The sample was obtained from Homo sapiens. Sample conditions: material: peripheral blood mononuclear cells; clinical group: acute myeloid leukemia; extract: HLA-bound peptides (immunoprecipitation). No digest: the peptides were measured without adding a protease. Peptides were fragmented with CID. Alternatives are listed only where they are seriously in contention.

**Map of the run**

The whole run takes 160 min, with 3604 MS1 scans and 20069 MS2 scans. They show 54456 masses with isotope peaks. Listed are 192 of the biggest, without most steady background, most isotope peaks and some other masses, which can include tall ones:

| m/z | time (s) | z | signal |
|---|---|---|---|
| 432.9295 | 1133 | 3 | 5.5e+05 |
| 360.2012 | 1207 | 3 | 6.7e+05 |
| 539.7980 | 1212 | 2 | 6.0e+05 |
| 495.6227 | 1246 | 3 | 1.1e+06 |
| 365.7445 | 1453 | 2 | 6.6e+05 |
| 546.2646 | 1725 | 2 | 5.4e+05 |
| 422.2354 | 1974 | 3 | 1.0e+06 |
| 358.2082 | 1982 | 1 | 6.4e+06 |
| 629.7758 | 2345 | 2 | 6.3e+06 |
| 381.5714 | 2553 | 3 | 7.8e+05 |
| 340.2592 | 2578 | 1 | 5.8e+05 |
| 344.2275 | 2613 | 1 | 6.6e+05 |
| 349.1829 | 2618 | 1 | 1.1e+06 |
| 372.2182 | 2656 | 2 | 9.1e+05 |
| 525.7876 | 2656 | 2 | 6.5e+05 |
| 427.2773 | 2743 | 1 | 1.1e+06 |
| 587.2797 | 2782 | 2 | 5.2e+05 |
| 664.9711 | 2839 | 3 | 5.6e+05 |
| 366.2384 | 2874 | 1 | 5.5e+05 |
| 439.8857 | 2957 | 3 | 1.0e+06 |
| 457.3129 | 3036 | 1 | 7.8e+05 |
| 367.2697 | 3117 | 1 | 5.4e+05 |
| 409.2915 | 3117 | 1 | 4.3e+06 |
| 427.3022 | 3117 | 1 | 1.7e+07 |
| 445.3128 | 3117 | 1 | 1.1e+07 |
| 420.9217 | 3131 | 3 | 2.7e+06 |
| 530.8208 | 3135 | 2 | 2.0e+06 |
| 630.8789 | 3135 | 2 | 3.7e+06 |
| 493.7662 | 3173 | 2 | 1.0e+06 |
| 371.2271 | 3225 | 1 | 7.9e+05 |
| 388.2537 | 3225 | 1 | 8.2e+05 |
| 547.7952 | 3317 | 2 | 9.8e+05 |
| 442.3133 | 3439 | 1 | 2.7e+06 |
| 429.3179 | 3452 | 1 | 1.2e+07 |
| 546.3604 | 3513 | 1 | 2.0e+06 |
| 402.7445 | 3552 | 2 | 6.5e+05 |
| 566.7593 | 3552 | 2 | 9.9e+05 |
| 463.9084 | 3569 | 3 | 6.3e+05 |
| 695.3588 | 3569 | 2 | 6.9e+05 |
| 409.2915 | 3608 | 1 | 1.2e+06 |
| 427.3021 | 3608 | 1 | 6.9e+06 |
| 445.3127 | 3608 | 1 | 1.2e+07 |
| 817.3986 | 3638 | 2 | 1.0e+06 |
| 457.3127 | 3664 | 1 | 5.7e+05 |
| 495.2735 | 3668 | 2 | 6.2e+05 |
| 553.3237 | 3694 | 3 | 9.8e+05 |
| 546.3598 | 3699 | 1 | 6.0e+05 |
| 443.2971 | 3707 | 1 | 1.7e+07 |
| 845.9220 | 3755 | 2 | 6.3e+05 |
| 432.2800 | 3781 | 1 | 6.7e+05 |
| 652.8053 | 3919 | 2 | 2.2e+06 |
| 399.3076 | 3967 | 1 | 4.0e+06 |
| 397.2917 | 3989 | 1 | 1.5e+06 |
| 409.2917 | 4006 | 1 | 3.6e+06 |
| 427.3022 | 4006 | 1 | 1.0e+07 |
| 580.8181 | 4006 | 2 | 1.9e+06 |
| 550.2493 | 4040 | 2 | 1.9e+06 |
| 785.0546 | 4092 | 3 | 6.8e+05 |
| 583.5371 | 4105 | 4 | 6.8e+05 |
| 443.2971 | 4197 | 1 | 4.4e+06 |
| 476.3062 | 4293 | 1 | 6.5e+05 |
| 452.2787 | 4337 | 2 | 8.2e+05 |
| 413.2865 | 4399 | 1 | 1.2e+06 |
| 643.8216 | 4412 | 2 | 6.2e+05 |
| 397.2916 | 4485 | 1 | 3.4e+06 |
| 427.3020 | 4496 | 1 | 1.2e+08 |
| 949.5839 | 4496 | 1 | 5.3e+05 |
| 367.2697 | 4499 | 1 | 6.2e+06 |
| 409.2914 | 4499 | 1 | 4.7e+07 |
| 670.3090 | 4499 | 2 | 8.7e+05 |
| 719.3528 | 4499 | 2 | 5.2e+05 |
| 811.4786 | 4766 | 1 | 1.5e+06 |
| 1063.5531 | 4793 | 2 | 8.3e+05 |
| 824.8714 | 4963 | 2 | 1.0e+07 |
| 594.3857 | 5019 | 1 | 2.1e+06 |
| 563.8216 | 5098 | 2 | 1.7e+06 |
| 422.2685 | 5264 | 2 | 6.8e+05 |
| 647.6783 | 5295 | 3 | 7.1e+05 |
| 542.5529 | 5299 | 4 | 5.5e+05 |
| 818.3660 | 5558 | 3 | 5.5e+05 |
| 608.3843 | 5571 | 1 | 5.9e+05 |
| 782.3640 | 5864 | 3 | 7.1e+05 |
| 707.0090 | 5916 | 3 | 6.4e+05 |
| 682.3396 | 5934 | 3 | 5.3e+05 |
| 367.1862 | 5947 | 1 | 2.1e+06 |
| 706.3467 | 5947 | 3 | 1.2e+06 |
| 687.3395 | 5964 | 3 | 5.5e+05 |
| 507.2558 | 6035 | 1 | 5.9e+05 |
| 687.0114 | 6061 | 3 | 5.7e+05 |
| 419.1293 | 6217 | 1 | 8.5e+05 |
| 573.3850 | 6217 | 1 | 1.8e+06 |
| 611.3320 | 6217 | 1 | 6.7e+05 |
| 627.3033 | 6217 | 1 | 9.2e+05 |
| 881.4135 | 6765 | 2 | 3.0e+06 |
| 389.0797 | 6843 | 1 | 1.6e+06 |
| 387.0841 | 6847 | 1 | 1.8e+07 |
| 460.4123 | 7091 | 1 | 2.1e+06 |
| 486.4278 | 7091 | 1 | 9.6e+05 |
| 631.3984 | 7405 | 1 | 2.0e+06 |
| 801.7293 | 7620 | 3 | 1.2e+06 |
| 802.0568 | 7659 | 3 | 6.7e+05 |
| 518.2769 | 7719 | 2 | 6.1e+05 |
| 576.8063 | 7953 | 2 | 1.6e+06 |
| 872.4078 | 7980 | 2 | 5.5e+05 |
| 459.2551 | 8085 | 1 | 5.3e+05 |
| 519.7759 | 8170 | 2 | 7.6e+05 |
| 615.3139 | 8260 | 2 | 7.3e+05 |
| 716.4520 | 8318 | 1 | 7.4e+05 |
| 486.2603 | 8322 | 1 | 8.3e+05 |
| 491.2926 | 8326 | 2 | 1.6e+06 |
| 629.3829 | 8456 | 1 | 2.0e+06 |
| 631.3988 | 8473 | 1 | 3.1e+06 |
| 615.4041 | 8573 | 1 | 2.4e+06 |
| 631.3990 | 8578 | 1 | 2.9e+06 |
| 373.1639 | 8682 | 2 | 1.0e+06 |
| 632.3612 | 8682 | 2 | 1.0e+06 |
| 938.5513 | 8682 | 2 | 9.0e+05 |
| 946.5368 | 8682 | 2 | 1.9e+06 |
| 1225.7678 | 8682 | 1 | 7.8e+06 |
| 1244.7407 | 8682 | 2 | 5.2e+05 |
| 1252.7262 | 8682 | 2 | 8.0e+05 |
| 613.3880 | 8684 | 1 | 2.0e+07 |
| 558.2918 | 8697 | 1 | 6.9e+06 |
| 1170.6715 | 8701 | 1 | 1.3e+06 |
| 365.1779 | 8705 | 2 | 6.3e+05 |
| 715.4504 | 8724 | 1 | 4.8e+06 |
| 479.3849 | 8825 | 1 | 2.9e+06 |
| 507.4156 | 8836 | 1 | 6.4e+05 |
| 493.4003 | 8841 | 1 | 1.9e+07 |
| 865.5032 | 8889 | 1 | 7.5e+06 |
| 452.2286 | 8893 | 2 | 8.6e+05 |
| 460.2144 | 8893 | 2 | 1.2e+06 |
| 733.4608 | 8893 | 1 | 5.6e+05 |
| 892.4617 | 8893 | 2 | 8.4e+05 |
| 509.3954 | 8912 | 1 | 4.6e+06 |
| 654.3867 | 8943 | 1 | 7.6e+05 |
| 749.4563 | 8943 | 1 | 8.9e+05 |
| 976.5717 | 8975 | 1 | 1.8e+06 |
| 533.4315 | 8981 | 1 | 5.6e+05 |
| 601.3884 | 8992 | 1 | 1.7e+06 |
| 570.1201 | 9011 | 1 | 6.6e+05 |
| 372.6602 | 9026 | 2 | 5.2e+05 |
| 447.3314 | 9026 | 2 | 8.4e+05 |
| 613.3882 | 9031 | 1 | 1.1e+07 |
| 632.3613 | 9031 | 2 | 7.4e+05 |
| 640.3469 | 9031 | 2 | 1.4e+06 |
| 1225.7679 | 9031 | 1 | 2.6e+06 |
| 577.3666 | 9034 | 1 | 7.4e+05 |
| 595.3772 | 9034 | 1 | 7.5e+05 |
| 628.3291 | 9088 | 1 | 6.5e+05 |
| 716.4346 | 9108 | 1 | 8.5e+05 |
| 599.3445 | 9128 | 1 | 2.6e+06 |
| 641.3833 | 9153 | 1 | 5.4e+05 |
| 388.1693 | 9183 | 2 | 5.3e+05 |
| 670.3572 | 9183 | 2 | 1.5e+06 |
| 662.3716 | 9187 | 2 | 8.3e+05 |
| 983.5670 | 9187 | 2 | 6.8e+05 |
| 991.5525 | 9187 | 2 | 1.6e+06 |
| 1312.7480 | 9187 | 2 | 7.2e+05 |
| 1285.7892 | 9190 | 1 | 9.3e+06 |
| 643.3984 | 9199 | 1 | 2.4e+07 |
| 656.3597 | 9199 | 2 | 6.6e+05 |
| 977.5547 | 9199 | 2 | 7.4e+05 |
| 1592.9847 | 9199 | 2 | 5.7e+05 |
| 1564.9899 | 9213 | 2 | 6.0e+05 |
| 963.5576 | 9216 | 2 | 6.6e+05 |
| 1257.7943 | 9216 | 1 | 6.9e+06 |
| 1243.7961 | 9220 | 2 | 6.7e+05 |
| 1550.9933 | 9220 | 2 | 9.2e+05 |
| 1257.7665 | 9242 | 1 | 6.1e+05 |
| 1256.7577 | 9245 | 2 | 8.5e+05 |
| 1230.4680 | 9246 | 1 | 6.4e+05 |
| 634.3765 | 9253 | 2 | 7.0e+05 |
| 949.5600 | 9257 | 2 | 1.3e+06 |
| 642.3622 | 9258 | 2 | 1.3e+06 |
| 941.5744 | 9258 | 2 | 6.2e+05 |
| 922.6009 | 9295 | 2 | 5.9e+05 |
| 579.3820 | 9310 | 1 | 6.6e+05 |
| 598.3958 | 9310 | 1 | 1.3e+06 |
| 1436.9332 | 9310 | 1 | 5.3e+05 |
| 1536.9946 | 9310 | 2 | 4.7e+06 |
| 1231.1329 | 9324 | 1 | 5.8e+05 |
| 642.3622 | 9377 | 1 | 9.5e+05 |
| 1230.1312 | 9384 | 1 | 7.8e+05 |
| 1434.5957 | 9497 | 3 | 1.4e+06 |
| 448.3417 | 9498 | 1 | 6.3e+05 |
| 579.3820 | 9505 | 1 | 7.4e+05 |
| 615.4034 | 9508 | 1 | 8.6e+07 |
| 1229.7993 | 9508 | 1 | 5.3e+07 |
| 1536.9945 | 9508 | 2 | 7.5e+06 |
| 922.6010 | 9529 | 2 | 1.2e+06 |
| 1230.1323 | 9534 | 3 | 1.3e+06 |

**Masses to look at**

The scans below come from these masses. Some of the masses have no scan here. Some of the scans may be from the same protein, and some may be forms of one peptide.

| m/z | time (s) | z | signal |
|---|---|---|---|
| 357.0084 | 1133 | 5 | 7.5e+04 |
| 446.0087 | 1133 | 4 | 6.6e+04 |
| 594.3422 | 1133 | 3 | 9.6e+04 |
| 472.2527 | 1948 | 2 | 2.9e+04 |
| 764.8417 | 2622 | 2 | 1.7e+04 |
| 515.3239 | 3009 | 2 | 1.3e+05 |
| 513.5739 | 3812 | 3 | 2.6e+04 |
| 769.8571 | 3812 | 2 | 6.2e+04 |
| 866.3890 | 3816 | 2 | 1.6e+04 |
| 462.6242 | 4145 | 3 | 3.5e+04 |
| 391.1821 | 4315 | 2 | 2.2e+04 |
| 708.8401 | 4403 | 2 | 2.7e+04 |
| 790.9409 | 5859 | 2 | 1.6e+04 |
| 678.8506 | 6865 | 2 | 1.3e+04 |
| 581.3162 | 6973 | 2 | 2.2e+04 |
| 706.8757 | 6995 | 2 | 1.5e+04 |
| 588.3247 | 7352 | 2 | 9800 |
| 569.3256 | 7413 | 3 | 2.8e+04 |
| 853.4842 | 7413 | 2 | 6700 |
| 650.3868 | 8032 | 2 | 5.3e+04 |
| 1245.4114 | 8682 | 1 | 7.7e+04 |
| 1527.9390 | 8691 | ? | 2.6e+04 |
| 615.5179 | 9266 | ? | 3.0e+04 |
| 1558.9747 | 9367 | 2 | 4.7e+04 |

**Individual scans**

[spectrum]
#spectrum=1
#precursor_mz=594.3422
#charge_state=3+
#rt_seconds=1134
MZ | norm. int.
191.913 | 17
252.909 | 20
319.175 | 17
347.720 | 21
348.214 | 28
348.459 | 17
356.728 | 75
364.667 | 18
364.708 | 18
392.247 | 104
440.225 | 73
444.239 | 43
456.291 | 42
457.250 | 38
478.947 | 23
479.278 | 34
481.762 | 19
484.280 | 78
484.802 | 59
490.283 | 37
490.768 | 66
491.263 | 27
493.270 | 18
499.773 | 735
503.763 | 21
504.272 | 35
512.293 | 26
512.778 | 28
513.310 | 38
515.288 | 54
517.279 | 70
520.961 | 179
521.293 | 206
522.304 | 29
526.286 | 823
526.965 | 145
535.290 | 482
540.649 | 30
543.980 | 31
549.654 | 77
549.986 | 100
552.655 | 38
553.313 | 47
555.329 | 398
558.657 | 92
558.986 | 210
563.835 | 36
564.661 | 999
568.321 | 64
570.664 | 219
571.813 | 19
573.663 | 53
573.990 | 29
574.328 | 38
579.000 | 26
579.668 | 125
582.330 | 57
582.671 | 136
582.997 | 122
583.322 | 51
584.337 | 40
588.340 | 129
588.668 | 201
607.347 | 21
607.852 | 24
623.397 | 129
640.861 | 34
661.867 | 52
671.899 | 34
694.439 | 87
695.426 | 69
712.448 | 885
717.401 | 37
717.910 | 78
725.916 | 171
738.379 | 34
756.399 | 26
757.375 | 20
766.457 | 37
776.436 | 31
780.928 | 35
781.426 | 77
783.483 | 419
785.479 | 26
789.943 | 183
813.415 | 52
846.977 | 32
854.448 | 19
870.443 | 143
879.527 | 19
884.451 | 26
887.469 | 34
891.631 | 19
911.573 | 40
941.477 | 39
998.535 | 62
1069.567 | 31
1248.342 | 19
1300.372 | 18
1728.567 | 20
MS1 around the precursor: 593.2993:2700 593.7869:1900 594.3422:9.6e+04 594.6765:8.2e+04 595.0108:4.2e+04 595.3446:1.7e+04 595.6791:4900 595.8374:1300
Marked peaks:
m/z 319.18: b6-H2O++
m/z 348.21: y6-NH3++
m/z 356.73: y6++
m/z 392.25: y7++
m/z 440.23: b4+
m/z 456.29: y8++
m/z 484.80: y9++
m/z 490.77: b10-H2O++
m/z 491.26: b10-NH3++
m/z 499.77: b10++
m/z 513.31: y10++
m/z 526.29: b11-H2O++
m/z 535.29: b11++
m/z 555.33: y11-NH3++
m/z 563.84: y11++
m/z 568.32: b5+
m/z 588.34: precursor-H2O+++
m/z 588.67: precursor-NH3+++
m/z 607.35: y12++
m/z 607.85: y12++ isotope
m/z 623.40: internal PRKQL
m/z 661.87: b13++
m/z 695.43: y6-NH3+
m/z 712.45: y6+
m/z 717.40: b14-NH3++
m/z 725.92: b14++
m/z 738.38: b7-H2O+
m/z 756.40: b7+
m/z 766.46: y7-NH3+
m/z 780.93: b15-H2O++
m/z 781.43: b15-NH3++
m/z 783.48: y7+
m/z 789.94: b15++
m/z 813.42: b8+
m/z 870.44: b9+
m/z 911.57: y8+
m/z 998.54: b10+
m/z 1069.57: b11+
Assignment: [Gln->pyro-Glu]-QTARKSTGGKAPRKQLA (0.99)
From: Histone H3.1 (H3C1, P68431) (or a close relative)

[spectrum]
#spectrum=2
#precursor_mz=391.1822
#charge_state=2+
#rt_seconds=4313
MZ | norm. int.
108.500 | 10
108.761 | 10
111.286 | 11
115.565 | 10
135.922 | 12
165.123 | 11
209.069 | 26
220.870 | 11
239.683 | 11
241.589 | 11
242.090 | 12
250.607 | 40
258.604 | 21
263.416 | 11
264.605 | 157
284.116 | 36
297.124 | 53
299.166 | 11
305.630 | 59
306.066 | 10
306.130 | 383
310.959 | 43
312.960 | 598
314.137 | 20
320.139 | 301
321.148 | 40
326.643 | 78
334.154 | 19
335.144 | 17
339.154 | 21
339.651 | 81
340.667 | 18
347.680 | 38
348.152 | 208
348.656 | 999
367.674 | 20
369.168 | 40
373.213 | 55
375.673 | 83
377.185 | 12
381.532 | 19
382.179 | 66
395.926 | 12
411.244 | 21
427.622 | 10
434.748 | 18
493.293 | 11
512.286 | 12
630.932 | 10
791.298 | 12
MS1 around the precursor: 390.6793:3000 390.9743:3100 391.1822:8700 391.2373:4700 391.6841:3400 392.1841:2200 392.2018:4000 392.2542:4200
Marked peaks: none
Assignment: none found

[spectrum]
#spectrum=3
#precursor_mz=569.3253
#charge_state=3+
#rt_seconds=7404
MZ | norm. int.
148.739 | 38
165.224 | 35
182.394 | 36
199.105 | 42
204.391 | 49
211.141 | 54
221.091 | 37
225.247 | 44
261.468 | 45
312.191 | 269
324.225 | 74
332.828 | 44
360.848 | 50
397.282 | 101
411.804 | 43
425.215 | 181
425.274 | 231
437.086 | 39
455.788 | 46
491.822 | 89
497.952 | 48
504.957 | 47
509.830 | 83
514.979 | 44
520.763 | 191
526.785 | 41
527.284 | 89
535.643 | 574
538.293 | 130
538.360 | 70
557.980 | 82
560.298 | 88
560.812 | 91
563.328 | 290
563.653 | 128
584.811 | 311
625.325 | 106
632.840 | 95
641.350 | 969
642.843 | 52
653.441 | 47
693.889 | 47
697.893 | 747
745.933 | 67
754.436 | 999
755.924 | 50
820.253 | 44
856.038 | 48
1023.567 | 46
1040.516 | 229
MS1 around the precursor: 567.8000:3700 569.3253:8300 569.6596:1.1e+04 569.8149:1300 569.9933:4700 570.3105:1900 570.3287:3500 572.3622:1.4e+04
Marked peaks:
m/z 199.11: b2+
m/z 312.19: b3+
m/z 324.23: internal PLI
m/z 397.28: a4+
m/z 425.22: y3+
m/z 425.27: b4+
m/z 455.79: b8++
m/z 520.76: y9++
m/z 535.64: y14+++
m/z 538.29: y4+
m/z 538.36: b5+
m/z 563.33: precursor-H2O+++
m/z 563.65: precursor-NH3+++
m/z 584.81: y10++
m/z 625.33: y5+
m/z 632.84: y11-NH3++
m/z 641.35: y11++
m/z 697.89: y12++
m/z 745.93: y13-NH3++
m/z 754.44: y13++
m/z 1040.52: y9+
Assignment: TPLILKPFGNSISRY (0.99)
From: Delta(14)-sterol reductase LBR (LBR, Q14739)

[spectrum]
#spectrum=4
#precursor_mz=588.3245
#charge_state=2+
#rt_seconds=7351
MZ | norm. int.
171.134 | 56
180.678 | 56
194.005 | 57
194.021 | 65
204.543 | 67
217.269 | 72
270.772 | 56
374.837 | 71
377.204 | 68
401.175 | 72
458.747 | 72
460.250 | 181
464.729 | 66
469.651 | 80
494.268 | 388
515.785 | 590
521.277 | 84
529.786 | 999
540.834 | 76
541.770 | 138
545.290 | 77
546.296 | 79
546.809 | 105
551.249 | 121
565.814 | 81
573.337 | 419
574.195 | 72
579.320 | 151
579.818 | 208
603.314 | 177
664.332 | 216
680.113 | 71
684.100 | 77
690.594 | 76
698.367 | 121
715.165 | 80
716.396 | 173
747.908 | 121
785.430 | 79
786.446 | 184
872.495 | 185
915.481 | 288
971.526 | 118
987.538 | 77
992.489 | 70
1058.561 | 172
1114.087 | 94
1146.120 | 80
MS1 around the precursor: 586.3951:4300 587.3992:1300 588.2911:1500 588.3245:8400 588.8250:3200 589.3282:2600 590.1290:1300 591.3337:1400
Marked peaks:
m/z 460.25: y4+
m/z 494.27: b8++
m/z 521.28: b9-NH3++
m/z 529.79: b9++
m/z 573.34: y5+
m/z 579.32: precursor-H2O++
m/z 579.82: precursor-NH3++
m/z 603.31: b5+
m/z 716.40: b6+
m/z 786.45: y7+
m/z 872.50: b7+
m/z 915.48: y8+
m/z 987.54: b8+
m/z 1058.56: b9+
Assignment: FLENVIRDAV (0.99)
From: Histone H4 (H4C1, P62805)

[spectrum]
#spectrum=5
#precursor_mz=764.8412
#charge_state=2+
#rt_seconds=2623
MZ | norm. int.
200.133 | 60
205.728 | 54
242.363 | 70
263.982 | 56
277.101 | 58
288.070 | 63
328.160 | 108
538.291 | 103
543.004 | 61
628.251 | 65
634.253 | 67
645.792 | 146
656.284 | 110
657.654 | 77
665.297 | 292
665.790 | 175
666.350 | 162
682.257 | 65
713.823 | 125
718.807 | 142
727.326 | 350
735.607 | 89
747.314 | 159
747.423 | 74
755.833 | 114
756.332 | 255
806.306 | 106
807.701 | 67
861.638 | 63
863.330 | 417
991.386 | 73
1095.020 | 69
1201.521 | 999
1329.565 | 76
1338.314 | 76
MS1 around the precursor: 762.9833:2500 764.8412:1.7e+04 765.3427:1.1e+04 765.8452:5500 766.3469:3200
Marked peaks:
m/z 328.16: b3+
m/z 538.29: b5+
m/z 634.25: y6+
m/z 645.79: b13++
m/z 656.28: y13-H2O++
m/z 665.30: y13++
m/z 666.35: b6+
m/z 718.81: b14-NH3++
m/z 727.33: b14++
m/z 755.83: precursor-H2O++
m/z 756.33: precursor-NH3++
m/z 806.31: y8+
m/z 863.33: y9+
m/z 991.39: y10+
m/z 1201.52: y12+
m/z 1329.57: y13+
Assignment: AQQPLQGGDHSGNYG (0.99)
From: Heterogeneous nuclear ribonucleoprotein Q (SYNCRIP, O60506)

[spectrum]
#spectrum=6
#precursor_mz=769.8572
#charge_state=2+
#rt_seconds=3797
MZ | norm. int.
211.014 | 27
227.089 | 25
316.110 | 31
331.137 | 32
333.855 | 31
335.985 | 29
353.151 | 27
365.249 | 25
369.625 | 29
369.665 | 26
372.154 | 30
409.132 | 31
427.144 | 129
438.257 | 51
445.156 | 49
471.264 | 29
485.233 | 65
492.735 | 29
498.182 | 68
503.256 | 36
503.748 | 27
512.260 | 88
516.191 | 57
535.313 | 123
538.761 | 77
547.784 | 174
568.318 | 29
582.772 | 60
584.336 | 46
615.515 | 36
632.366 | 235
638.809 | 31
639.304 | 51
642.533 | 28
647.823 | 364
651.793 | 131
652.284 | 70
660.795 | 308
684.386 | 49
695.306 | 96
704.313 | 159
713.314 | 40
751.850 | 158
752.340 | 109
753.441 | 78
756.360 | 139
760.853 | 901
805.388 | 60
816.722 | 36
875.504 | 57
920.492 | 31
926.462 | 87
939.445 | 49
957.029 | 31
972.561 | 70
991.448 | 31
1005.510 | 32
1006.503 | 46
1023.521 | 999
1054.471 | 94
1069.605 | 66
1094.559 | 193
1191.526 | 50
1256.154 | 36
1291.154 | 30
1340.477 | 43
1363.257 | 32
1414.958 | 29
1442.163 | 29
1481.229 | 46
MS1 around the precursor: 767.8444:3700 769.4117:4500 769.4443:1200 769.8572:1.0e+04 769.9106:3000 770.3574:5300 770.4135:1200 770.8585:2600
Marked peaks:
m/z 316.11: b3+
m/z 427.14: b4-H2O+
m/z 445.16: b4+
m/z 485.23: y4+
m/z 498.18: b5-H2O+
m/z 503.26: y9-H2O++
m/z 503.75: y9-NH3++
m/z 512.26: y9++
m/z 516.19: b5+
m/z 547.78: y10++
m/z 638.81: y12-H2O++
m/z 639.30: y12-NH3++
m/z 647.82: y12++
m/z 651.79: b12-H2O++
m/z 652.28: b12-NH3++
m/z 660.80: b12++
m/z 695.31: b13-H2O++
m/z 704.31: b13++
m/z 756.36: y6+
m/z 760.85: precursor-H2O++
m/z 926.46: y8+
m/z 939.45: b9+
m/z 1005.51: y9-H2O+
m/z 1006.50: y9-NH3+
m/z 1023.52: y9+
m/z 1054.47: b10+
m/z 1094.56: y10+
m/z 1191.53: b11+
Assignment: EDAEAPGIRDHESL (0.99)
From: Hepatoma-derived growth factor (HDGF, P51858)

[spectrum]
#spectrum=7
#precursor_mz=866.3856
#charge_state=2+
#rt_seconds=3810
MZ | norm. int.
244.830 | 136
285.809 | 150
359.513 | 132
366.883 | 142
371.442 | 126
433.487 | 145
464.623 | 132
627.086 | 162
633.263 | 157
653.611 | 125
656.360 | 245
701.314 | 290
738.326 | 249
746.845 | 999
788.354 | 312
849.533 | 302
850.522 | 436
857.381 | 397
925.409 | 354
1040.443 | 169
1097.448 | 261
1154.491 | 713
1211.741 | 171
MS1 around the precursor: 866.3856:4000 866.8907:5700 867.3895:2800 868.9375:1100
Marked peaks:
m/z 633.26: y12-NH3++
m/z 701.31: y6+
m/z 738.33: y14-NH3++
m/z 746.85: y14++
m/z 788.35: y7+
m/z 857.38: precursor-H2O++
m/z 925.41: y8+
m/z 1040.44: y9+
m/z 1097.45: y10+
m/z 1154.49: y11+
Assignment: [Gln->pyro-Glu]-QQPLQGGDHSGNYGYK (0.90)
From: Heterogeneous nuclear ribonucleoprotein Q (SYNCRIP, O60506)

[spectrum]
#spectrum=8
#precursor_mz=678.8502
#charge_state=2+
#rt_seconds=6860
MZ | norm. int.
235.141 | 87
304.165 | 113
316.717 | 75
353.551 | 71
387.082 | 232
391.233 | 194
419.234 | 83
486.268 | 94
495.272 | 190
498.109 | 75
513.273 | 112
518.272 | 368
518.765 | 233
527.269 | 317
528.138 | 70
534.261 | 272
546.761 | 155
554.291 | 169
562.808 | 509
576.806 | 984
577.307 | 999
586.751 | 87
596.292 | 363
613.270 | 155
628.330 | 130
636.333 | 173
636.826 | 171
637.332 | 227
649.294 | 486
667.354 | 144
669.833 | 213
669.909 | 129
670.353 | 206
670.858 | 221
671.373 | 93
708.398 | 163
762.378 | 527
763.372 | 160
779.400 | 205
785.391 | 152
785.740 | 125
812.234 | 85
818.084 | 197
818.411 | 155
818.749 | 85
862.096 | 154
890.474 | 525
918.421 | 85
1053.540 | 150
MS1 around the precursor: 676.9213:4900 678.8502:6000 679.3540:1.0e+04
Marked peaks:
m/z 304.17: y2+
m/z 391.23: internal KYV
m/z 419.23: b3+
m/z 518.27: b8-H2O++
m/z 518.77: b8-NH3++
m/z 527.27: b8++
m/z 534.26: b4+
m/z 576.81: b9++
m/z 577.31: b9++ isotope
m/z 649.29: b5+
m/z 669.83: precursor-H2O++
m/z 708.40: y5+
m/z 762.38: b6+
m/z 890.47: b7+
m/z 1053.54: b8+
Assignment: RVYDDLKYVW (0.99)
From: N-acylglucosamine 2-epimerase (RENBP, P51606)

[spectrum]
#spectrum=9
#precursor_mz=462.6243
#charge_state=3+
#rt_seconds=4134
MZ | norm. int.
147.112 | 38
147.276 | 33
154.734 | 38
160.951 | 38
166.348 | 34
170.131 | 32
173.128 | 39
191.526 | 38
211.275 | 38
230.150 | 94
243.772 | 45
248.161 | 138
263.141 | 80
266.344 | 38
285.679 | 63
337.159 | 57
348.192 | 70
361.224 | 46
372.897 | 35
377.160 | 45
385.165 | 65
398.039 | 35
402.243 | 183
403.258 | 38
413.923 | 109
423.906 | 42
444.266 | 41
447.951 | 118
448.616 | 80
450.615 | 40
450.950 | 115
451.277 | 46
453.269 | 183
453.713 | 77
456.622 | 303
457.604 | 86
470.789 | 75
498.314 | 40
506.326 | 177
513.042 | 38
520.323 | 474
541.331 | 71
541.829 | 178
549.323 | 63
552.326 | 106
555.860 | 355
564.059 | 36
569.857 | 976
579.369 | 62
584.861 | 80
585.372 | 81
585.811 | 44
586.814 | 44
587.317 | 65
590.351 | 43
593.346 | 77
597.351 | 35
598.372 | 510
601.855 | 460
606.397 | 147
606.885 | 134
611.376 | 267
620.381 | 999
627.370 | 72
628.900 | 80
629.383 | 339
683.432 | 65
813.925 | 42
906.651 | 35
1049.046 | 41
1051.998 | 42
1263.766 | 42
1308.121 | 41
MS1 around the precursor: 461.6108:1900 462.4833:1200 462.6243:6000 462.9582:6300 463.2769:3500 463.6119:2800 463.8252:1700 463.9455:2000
Marked peaks:
m/z 147.11: y1+
m/z 173.13: a2+
m/z 230.15: y2-H2O+
m/z 248.16: y2+
m/z 285.68: b5++
m/z 456.62: precursor-H2O+++
m/z 470.79: b9++
m/z 520.32: b10++
m/z 569.86: b11++
m/z 584.86: y11-NH3++
m/z 590.35: y6+
m/z 611.38: b12-H2O++
m/z 620.38: b12++
m/z 683.43: b6+
Assignment: SIRGRILSGVVTK (0.99)
From: Small ribosomal subunit protein uS17 (RPS11, P62280)

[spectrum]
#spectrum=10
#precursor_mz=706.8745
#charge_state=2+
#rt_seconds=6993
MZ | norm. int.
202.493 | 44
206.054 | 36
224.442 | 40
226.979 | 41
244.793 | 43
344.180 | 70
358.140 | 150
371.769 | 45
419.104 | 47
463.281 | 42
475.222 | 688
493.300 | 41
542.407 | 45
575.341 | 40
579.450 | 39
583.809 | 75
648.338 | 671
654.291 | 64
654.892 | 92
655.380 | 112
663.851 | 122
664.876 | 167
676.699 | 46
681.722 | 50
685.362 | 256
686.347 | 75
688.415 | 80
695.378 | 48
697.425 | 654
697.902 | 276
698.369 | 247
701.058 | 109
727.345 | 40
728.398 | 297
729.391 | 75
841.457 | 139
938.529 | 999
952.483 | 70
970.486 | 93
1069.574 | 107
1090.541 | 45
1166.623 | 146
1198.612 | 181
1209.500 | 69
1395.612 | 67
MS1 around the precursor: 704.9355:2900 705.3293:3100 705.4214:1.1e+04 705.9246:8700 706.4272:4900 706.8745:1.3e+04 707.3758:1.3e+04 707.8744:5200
Marked peaks:
m/z 344.18: b3+
m/z 358.14: internal PME
m/z 475.22: y4+
m/z 583.81: b10++
m/z 648.34: b11++
m/z 685.36: y6+
m/z 698.37: precursor-NH3++
m/z 728.40: b6+
m/z 841.46: y7+
m/z 938.53: b8+
m/z 952.48: y8-H2O+
m/z 970.49: y8+
m/z 1069.57: y9+
m/z 1166.62: b10+
m/z 1198.61: y10+
Assignment: TLEVERPLPMEV (0.99)
From: Hepatoma-derived growth factor (HDGF, P51858)

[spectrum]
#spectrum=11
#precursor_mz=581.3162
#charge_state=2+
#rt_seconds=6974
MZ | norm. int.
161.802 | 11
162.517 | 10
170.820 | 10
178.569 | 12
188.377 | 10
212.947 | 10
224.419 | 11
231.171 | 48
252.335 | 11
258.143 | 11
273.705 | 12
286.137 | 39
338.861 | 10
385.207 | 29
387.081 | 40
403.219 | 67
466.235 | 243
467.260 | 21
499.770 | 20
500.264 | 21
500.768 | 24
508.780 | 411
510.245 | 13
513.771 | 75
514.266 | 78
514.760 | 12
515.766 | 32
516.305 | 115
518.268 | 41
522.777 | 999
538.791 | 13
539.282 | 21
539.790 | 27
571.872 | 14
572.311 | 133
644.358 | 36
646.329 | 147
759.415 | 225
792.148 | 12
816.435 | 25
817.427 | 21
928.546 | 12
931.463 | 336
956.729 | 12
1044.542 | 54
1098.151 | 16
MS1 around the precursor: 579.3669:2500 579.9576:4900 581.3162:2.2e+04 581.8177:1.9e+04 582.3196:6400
Marked peaks:
m/z 231.17: y2+
m/z 286.14: internal IGD
m/z 385.21: y4-H2O+
m/z 403.22: y4+
m/z 466.24: b8++
m/z 500.26: b4-H2O+
m/z 513.77: b9-H2O++
m/z 514.27: b9-NH3++
m/z 516.31: y5+
m/z 518.27: b4+
m/z 522.78: b9++
m/z 572.31: precursor-H2O++
m/z 644.36: y6+
m/z 646.33: b5+
m/z 759.42: b6+
m/z 816.44: b7+
m/z 931.46: b8+
m/z 1044.54: b9+
Assignment: FRDVQIGDIV (0.99)
From: Small ribosomal subunit protein uS17 (RPS11, P62280)

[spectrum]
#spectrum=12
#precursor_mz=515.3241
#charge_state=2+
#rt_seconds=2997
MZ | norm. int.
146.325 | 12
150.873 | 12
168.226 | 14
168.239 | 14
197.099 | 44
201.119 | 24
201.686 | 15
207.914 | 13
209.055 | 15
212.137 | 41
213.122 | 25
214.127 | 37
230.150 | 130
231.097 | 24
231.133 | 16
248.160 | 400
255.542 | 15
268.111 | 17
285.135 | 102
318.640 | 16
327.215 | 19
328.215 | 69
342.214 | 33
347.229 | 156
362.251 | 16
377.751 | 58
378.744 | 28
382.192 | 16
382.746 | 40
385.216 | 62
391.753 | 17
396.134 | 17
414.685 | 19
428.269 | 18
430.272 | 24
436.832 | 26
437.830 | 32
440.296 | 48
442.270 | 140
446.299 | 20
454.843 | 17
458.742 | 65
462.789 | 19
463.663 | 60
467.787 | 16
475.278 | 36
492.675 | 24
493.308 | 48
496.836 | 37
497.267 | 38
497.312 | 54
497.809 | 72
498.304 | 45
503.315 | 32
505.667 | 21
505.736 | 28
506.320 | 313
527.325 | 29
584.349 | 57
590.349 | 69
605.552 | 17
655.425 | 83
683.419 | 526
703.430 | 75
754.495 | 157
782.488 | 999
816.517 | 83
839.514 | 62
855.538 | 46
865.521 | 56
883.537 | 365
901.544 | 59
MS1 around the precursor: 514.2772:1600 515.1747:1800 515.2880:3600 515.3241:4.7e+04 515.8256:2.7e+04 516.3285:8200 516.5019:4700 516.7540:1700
Compared with scan 9, the neutral mass is about 356.22 Da lighter. The peaks in common include that scan's y2+ and y6+. Moved by the same mass, divided by the ion's charge: scan 9's b6+ to 327.22 (b3+ here), b10++ to 342.21 (b7++ here), b11++ to 391.75 (b8++ here), b12++ to 442.27 (b9++ here).
Marked peaks:
m/z 214.13: b2+
m/z 230.15: y2-H2O+
m/z 231.13: y2-NH3+
m/z 248.16: y2+
m/z 327.22: b3+
m/z 342.21: b7++
m/z 347.23: y3+
m/z 382.75: b8-H2O++
m/z 391.75: b8++
m/z 440.30: b4+
m/z 442.27: b9++
m/z 446.30: y4+
m/z 503.32: y5+
m/z 506.32: precursor-H2O++
m/z 527.33: b5+
m/z 584.35: b6+
m/z 590.35: y6+
m/z 655.43: a7+
m/z 683.42: b7+
m/z 703.43: y7+
m/z 754.50: a8+
m/z 782.49: b8+
m/z 816.52: y8+
m/z 855.54: a9+
m/z 865.52: b9-H2O+
m/z 883.54: b9+
Assignment: GRILSGVVTK (0.99)
From: Small ribosomal subunit protein uS17 (RPS11, P62280)

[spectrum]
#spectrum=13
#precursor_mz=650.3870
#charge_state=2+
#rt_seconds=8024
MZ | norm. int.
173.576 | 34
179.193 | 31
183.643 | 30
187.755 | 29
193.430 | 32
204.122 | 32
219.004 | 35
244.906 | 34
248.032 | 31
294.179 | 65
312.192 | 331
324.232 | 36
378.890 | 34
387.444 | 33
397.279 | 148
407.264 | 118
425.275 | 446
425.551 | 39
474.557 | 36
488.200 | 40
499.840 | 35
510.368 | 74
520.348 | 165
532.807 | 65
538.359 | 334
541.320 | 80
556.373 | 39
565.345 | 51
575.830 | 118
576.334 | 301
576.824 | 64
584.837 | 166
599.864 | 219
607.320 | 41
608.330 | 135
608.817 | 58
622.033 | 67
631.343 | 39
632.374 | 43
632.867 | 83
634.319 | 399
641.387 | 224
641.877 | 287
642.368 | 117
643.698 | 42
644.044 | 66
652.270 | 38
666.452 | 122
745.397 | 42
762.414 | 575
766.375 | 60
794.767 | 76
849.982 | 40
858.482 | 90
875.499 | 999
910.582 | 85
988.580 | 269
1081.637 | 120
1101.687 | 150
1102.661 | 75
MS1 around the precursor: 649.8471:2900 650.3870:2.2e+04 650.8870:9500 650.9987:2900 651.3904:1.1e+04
Relative to scan 3, the neutral mass is about 406.19 Da lighter. Shared peaks include scan 3's b3+, b4+ and b5+. Shifted by that mass: that scan's y9+ to 634.32 (y6+ here).
Marked peaks:
m/z 294.18: b3-H2O+
m/z 312.19: b3+
m/z 397.28: a4+
m/z 407.26: b4-H2O+
m/z 425.28: b4+
m/z 510.37: a5+
m/z 520.35: b5-H2O+
m/z 532.81: b10-NH3++
m/z 538.36: b5+
m/z 541.32: b10++
m/z 575.83: b11-H2O++
m/z 576.33: b11-NH3++
m/z 584.84: b11++
m/z 599.86: y11++
m/z 634.32: y6+
m/z 641.39: precursor-H2O++
m/z 641.88: precursor-NH3++
m/z 666.45: b6+
m/z 745.40: y7-NH3+
m/z 762.41: y7+
m/z 858.48: y8-NH3+
m/z 875.50: y8+
m/z 910.58: b8+
m/z 988.58: y9+
m/z 1081.64: b10+
Assignment: TPLILKPFGNSI (0.99)
From: Delta(14)-sterol reductase LBR (LBR, Q14739)

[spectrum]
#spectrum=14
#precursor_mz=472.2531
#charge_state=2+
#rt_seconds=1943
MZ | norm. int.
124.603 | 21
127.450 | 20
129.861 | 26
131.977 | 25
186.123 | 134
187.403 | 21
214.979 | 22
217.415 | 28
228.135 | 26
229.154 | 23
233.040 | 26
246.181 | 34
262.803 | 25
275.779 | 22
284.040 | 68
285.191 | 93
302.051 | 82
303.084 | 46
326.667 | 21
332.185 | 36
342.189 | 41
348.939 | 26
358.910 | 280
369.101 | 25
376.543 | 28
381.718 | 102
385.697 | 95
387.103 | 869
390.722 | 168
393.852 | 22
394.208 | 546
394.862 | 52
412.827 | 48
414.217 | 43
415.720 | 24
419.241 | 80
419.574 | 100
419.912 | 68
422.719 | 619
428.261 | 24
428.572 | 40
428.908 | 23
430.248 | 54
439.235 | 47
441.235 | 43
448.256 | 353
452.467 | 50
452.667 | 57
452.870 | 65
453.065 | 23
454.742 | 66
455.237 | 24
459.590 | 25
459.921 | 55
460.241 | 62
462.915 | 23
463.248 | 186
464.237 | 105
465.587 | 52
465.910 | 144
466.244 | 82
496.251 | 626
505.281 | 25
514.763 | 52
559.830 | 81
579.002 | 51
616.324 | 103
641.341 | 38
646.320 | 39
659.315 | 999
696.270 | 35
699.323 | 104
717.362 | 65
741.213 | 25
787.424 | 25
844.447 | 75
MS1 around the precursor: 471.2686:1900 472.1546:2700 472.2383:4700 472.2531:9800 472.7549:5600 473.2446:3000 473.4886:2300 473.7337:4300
Marked peaks:
m/z 186.12: internal GK
m/z 285.19: b3+
m/z 381.72: b7++
m/z 385.70: y6-NH3++
m/z 394.21: y6++
m/z 422.72: y7++
m/z 430.25: b4-H2O+
m/z 439.24: y3+
m/z 448.26: b4+
m/z 463.25: precursor-H2O++
m/z 496.25: y4+
m/z 505.28: b5+
m/z 659.32: y5+
Assignment: VGKYGTRY (0.99)
From: Large ribosomal subunit protein eL43 (RPL37A, P61513)

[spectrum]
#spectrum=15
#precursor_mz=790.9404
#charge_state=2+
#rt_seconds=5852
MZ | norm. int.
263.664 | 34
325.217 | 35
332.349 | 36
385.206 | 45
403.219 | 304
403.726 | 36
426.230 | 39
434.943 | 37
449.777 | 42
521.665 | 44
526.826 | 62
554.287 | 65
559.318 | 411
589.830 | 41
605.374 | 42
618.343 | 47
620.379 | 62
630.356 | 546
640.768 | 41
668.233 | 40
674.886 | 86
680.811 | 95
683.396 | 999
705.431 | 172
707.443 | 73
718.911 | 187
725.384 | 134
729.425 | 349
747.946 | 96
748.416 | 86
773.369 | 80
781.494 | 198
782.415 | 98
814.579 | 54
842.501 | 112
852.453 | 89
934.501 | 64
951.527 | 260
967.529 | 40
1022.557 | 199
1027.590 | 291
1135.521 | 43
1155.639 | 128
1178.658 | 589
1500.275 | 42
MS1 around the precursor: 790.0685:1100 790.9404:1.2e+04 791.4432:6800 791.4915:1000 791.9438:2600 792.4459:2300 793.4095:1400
Marked peaks:
m/z 385.21: y4-H2O+
m/z 403.22: y4+
m/z 426.23: b5+
m/z 554.29: b6+
m/z 559.32: y5+
m/z 589.83: b12++
m/z 630.36: y6+
m/z 674.89: y13-NH3++
m/z 683.40: y13++
m/z 718.91: y14++
m/z 725.38: b15++
m/z 729.43: y7+
m/z 782.42: precursor-NH3++
m/z 842.50: y8+
m/z 852.45: b9+
m/z 934.50: b10-NH3+
m/z 951.53: b10+
m/z 1022.56: b11+
m/z 1027.59: y10+
m/z 1155.64: y11+
m/z 1178.66: b12+
Assignment: SGAPLQGQLVARPSSI (0.99)
From: Syntenin-1 (SDCBP, O00560)

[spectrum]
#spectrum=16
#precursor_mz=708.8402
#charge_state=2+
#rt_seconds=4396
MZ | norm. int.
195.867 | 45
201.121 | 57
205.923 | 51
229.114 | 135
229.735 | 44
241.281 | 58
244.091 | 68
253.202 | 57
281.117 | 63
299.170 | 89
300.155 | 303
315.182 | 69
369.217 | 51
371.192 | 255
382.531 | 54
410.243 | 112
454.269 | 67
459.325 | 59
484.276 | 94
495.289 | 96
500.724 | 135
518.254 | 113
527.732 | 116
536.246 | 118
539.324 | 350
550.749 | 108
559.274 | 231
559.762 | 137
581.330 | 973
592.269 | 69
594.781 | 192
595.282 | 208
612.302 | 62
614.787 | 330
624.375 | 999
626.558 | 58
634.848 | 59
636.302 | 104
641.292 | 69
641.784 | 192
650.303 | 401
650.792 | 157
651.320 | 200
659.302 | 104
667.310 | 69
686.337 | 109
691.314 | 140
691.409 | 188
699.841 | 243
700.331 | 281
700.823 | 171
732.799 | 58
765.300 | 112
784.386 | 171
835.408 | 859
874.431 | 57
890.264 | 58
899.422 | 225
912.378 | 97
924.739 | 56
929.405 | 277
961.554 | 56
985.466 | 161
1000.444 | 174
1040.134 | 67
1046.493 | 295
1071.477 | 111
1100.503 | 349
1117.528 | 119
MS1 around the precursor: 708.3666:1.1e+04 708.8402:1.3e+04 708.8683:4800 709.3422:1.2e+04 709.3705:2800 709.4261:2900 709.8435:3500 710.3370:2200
Marked peaks:
m/z 201.12: a2+
m/z 229.11: b2+
m/z 299.17: y3-H2O+
m/z 300.16: b3+
m/z 371.19: b4+
m/z 518.25: b5+
m/z 550.75: b10++
m/z 559.27: y10++
m/z 594.78: y11++
m/z 595.28: y11++ isotope
m/z 614.79: b11++
m/z 641.29: b12-H2O++
m/z 641.78: b12-NH3++
m/z 650.30: b12++
m/z 651.32: y12++
m/z 699.84: precursor-H2O++
m/z 700.33: precursor-NH3++
m/z 784.39: y7+
m/z 899.42: y8+
m/z 985.47: b9+
m/z 1046.49: y9+
m/z 1100.50: b10+
m/z 1117.53: y10+
Assignment: DLAAFDKSHDQAV (0.99)
From: Leukotriene A-4 hydrolase (LTA4H, P09960)

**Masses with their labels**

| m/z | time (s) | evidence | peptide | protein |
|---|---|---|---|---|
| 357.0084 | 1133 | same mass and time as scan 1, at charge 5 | [Gln->pyro-Glu]-QTARKSTGGKAPRKQLA | H3C1 (or a close relative) |
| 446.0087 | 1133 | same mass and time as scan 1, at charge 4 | [Gln->pyro-Glu]-QTARKSTGGKAPRKQLA | H3C1 (or a close relative) |
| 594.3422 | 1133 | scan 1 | [Gln->pyro-Glu]-QTARKSTGGKAPRKQLA | H3C1 (or a close relative) |
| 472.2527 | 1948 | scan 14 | VGKYGTRY | RPL37A |
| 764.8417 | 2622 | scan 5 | AQQPLQGGDHSGNYG | SYNCRIP |
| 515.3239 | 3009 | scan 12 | GRILSGVVTK | RPS11 |
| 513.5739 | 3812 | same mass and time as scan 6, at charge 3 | EDAEAPGIRDHESL | HDGF |
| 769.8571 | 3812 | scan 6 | EDAEAPGIRDHESL | HDGF |
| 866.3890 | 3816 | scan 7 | [Gln->pyro-Glu]-QQPLQGGDHSGNYGYK | SYNCRIP |
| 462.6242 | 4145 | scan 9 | SIRGRILSGVVTK | RPS11 |
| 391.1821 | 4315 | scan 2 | not assigned | - |
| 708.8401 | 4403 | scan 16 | DLAAFDKSHDQAV | LTA4H |
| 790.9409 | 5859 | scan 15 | SGAPLQGQLVARPSSI | SDCBP |
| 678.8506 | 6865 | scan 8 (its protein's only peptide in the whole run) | RVYDDLKYVW | RENBP (rests on one peptide) |
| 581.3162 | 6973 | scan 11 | FRDVQIGDIV | RPS11 |
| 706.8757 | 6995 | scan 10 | TLEVERPLPMEV | HDGF |
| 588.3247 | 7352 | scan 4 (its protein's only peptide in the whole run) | FLENVIRDAV | H4C1 (rests on one peptide) |
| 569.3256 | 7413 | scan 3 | TPLILKPFGNSISRY | LBR |
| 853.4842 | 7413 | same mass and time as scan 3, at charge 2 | TPLILKPFGNSISRY | LBR |
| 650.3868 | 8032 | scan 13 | TPLILKPFGNSI | LBR |
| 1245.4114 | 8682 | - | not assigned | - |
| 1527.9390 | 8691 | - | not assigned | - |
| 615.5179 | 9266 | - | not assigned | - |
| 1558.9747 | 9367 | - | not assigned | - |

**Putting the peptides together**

- Scans 3 and 13: 2 peptides of Delta(14)-sterol reductase LBR (LBR, Q14739). These scans cover residues 118-132 of its 615 residues.
- Scans 5 and 7: 2 peptides of Heterogeneous nuclear ribonucleoprotein Q (SYNCRIP, O60506). These scans cover residues 591-607 of its 623 residues.
- Scans 6 and 10: 2 peptides of Hepatoma-derived growth factor (HDGF, P51858). These scans cover residues 184-195 and 227-240 of its 240 residues.
- Scans 9, 11 and 12: 3 peptides of Small ribosomal subunit protein uS17 (RPS11, P62280). These scans cover residues 67-79 and 117-126 of its 158 residues.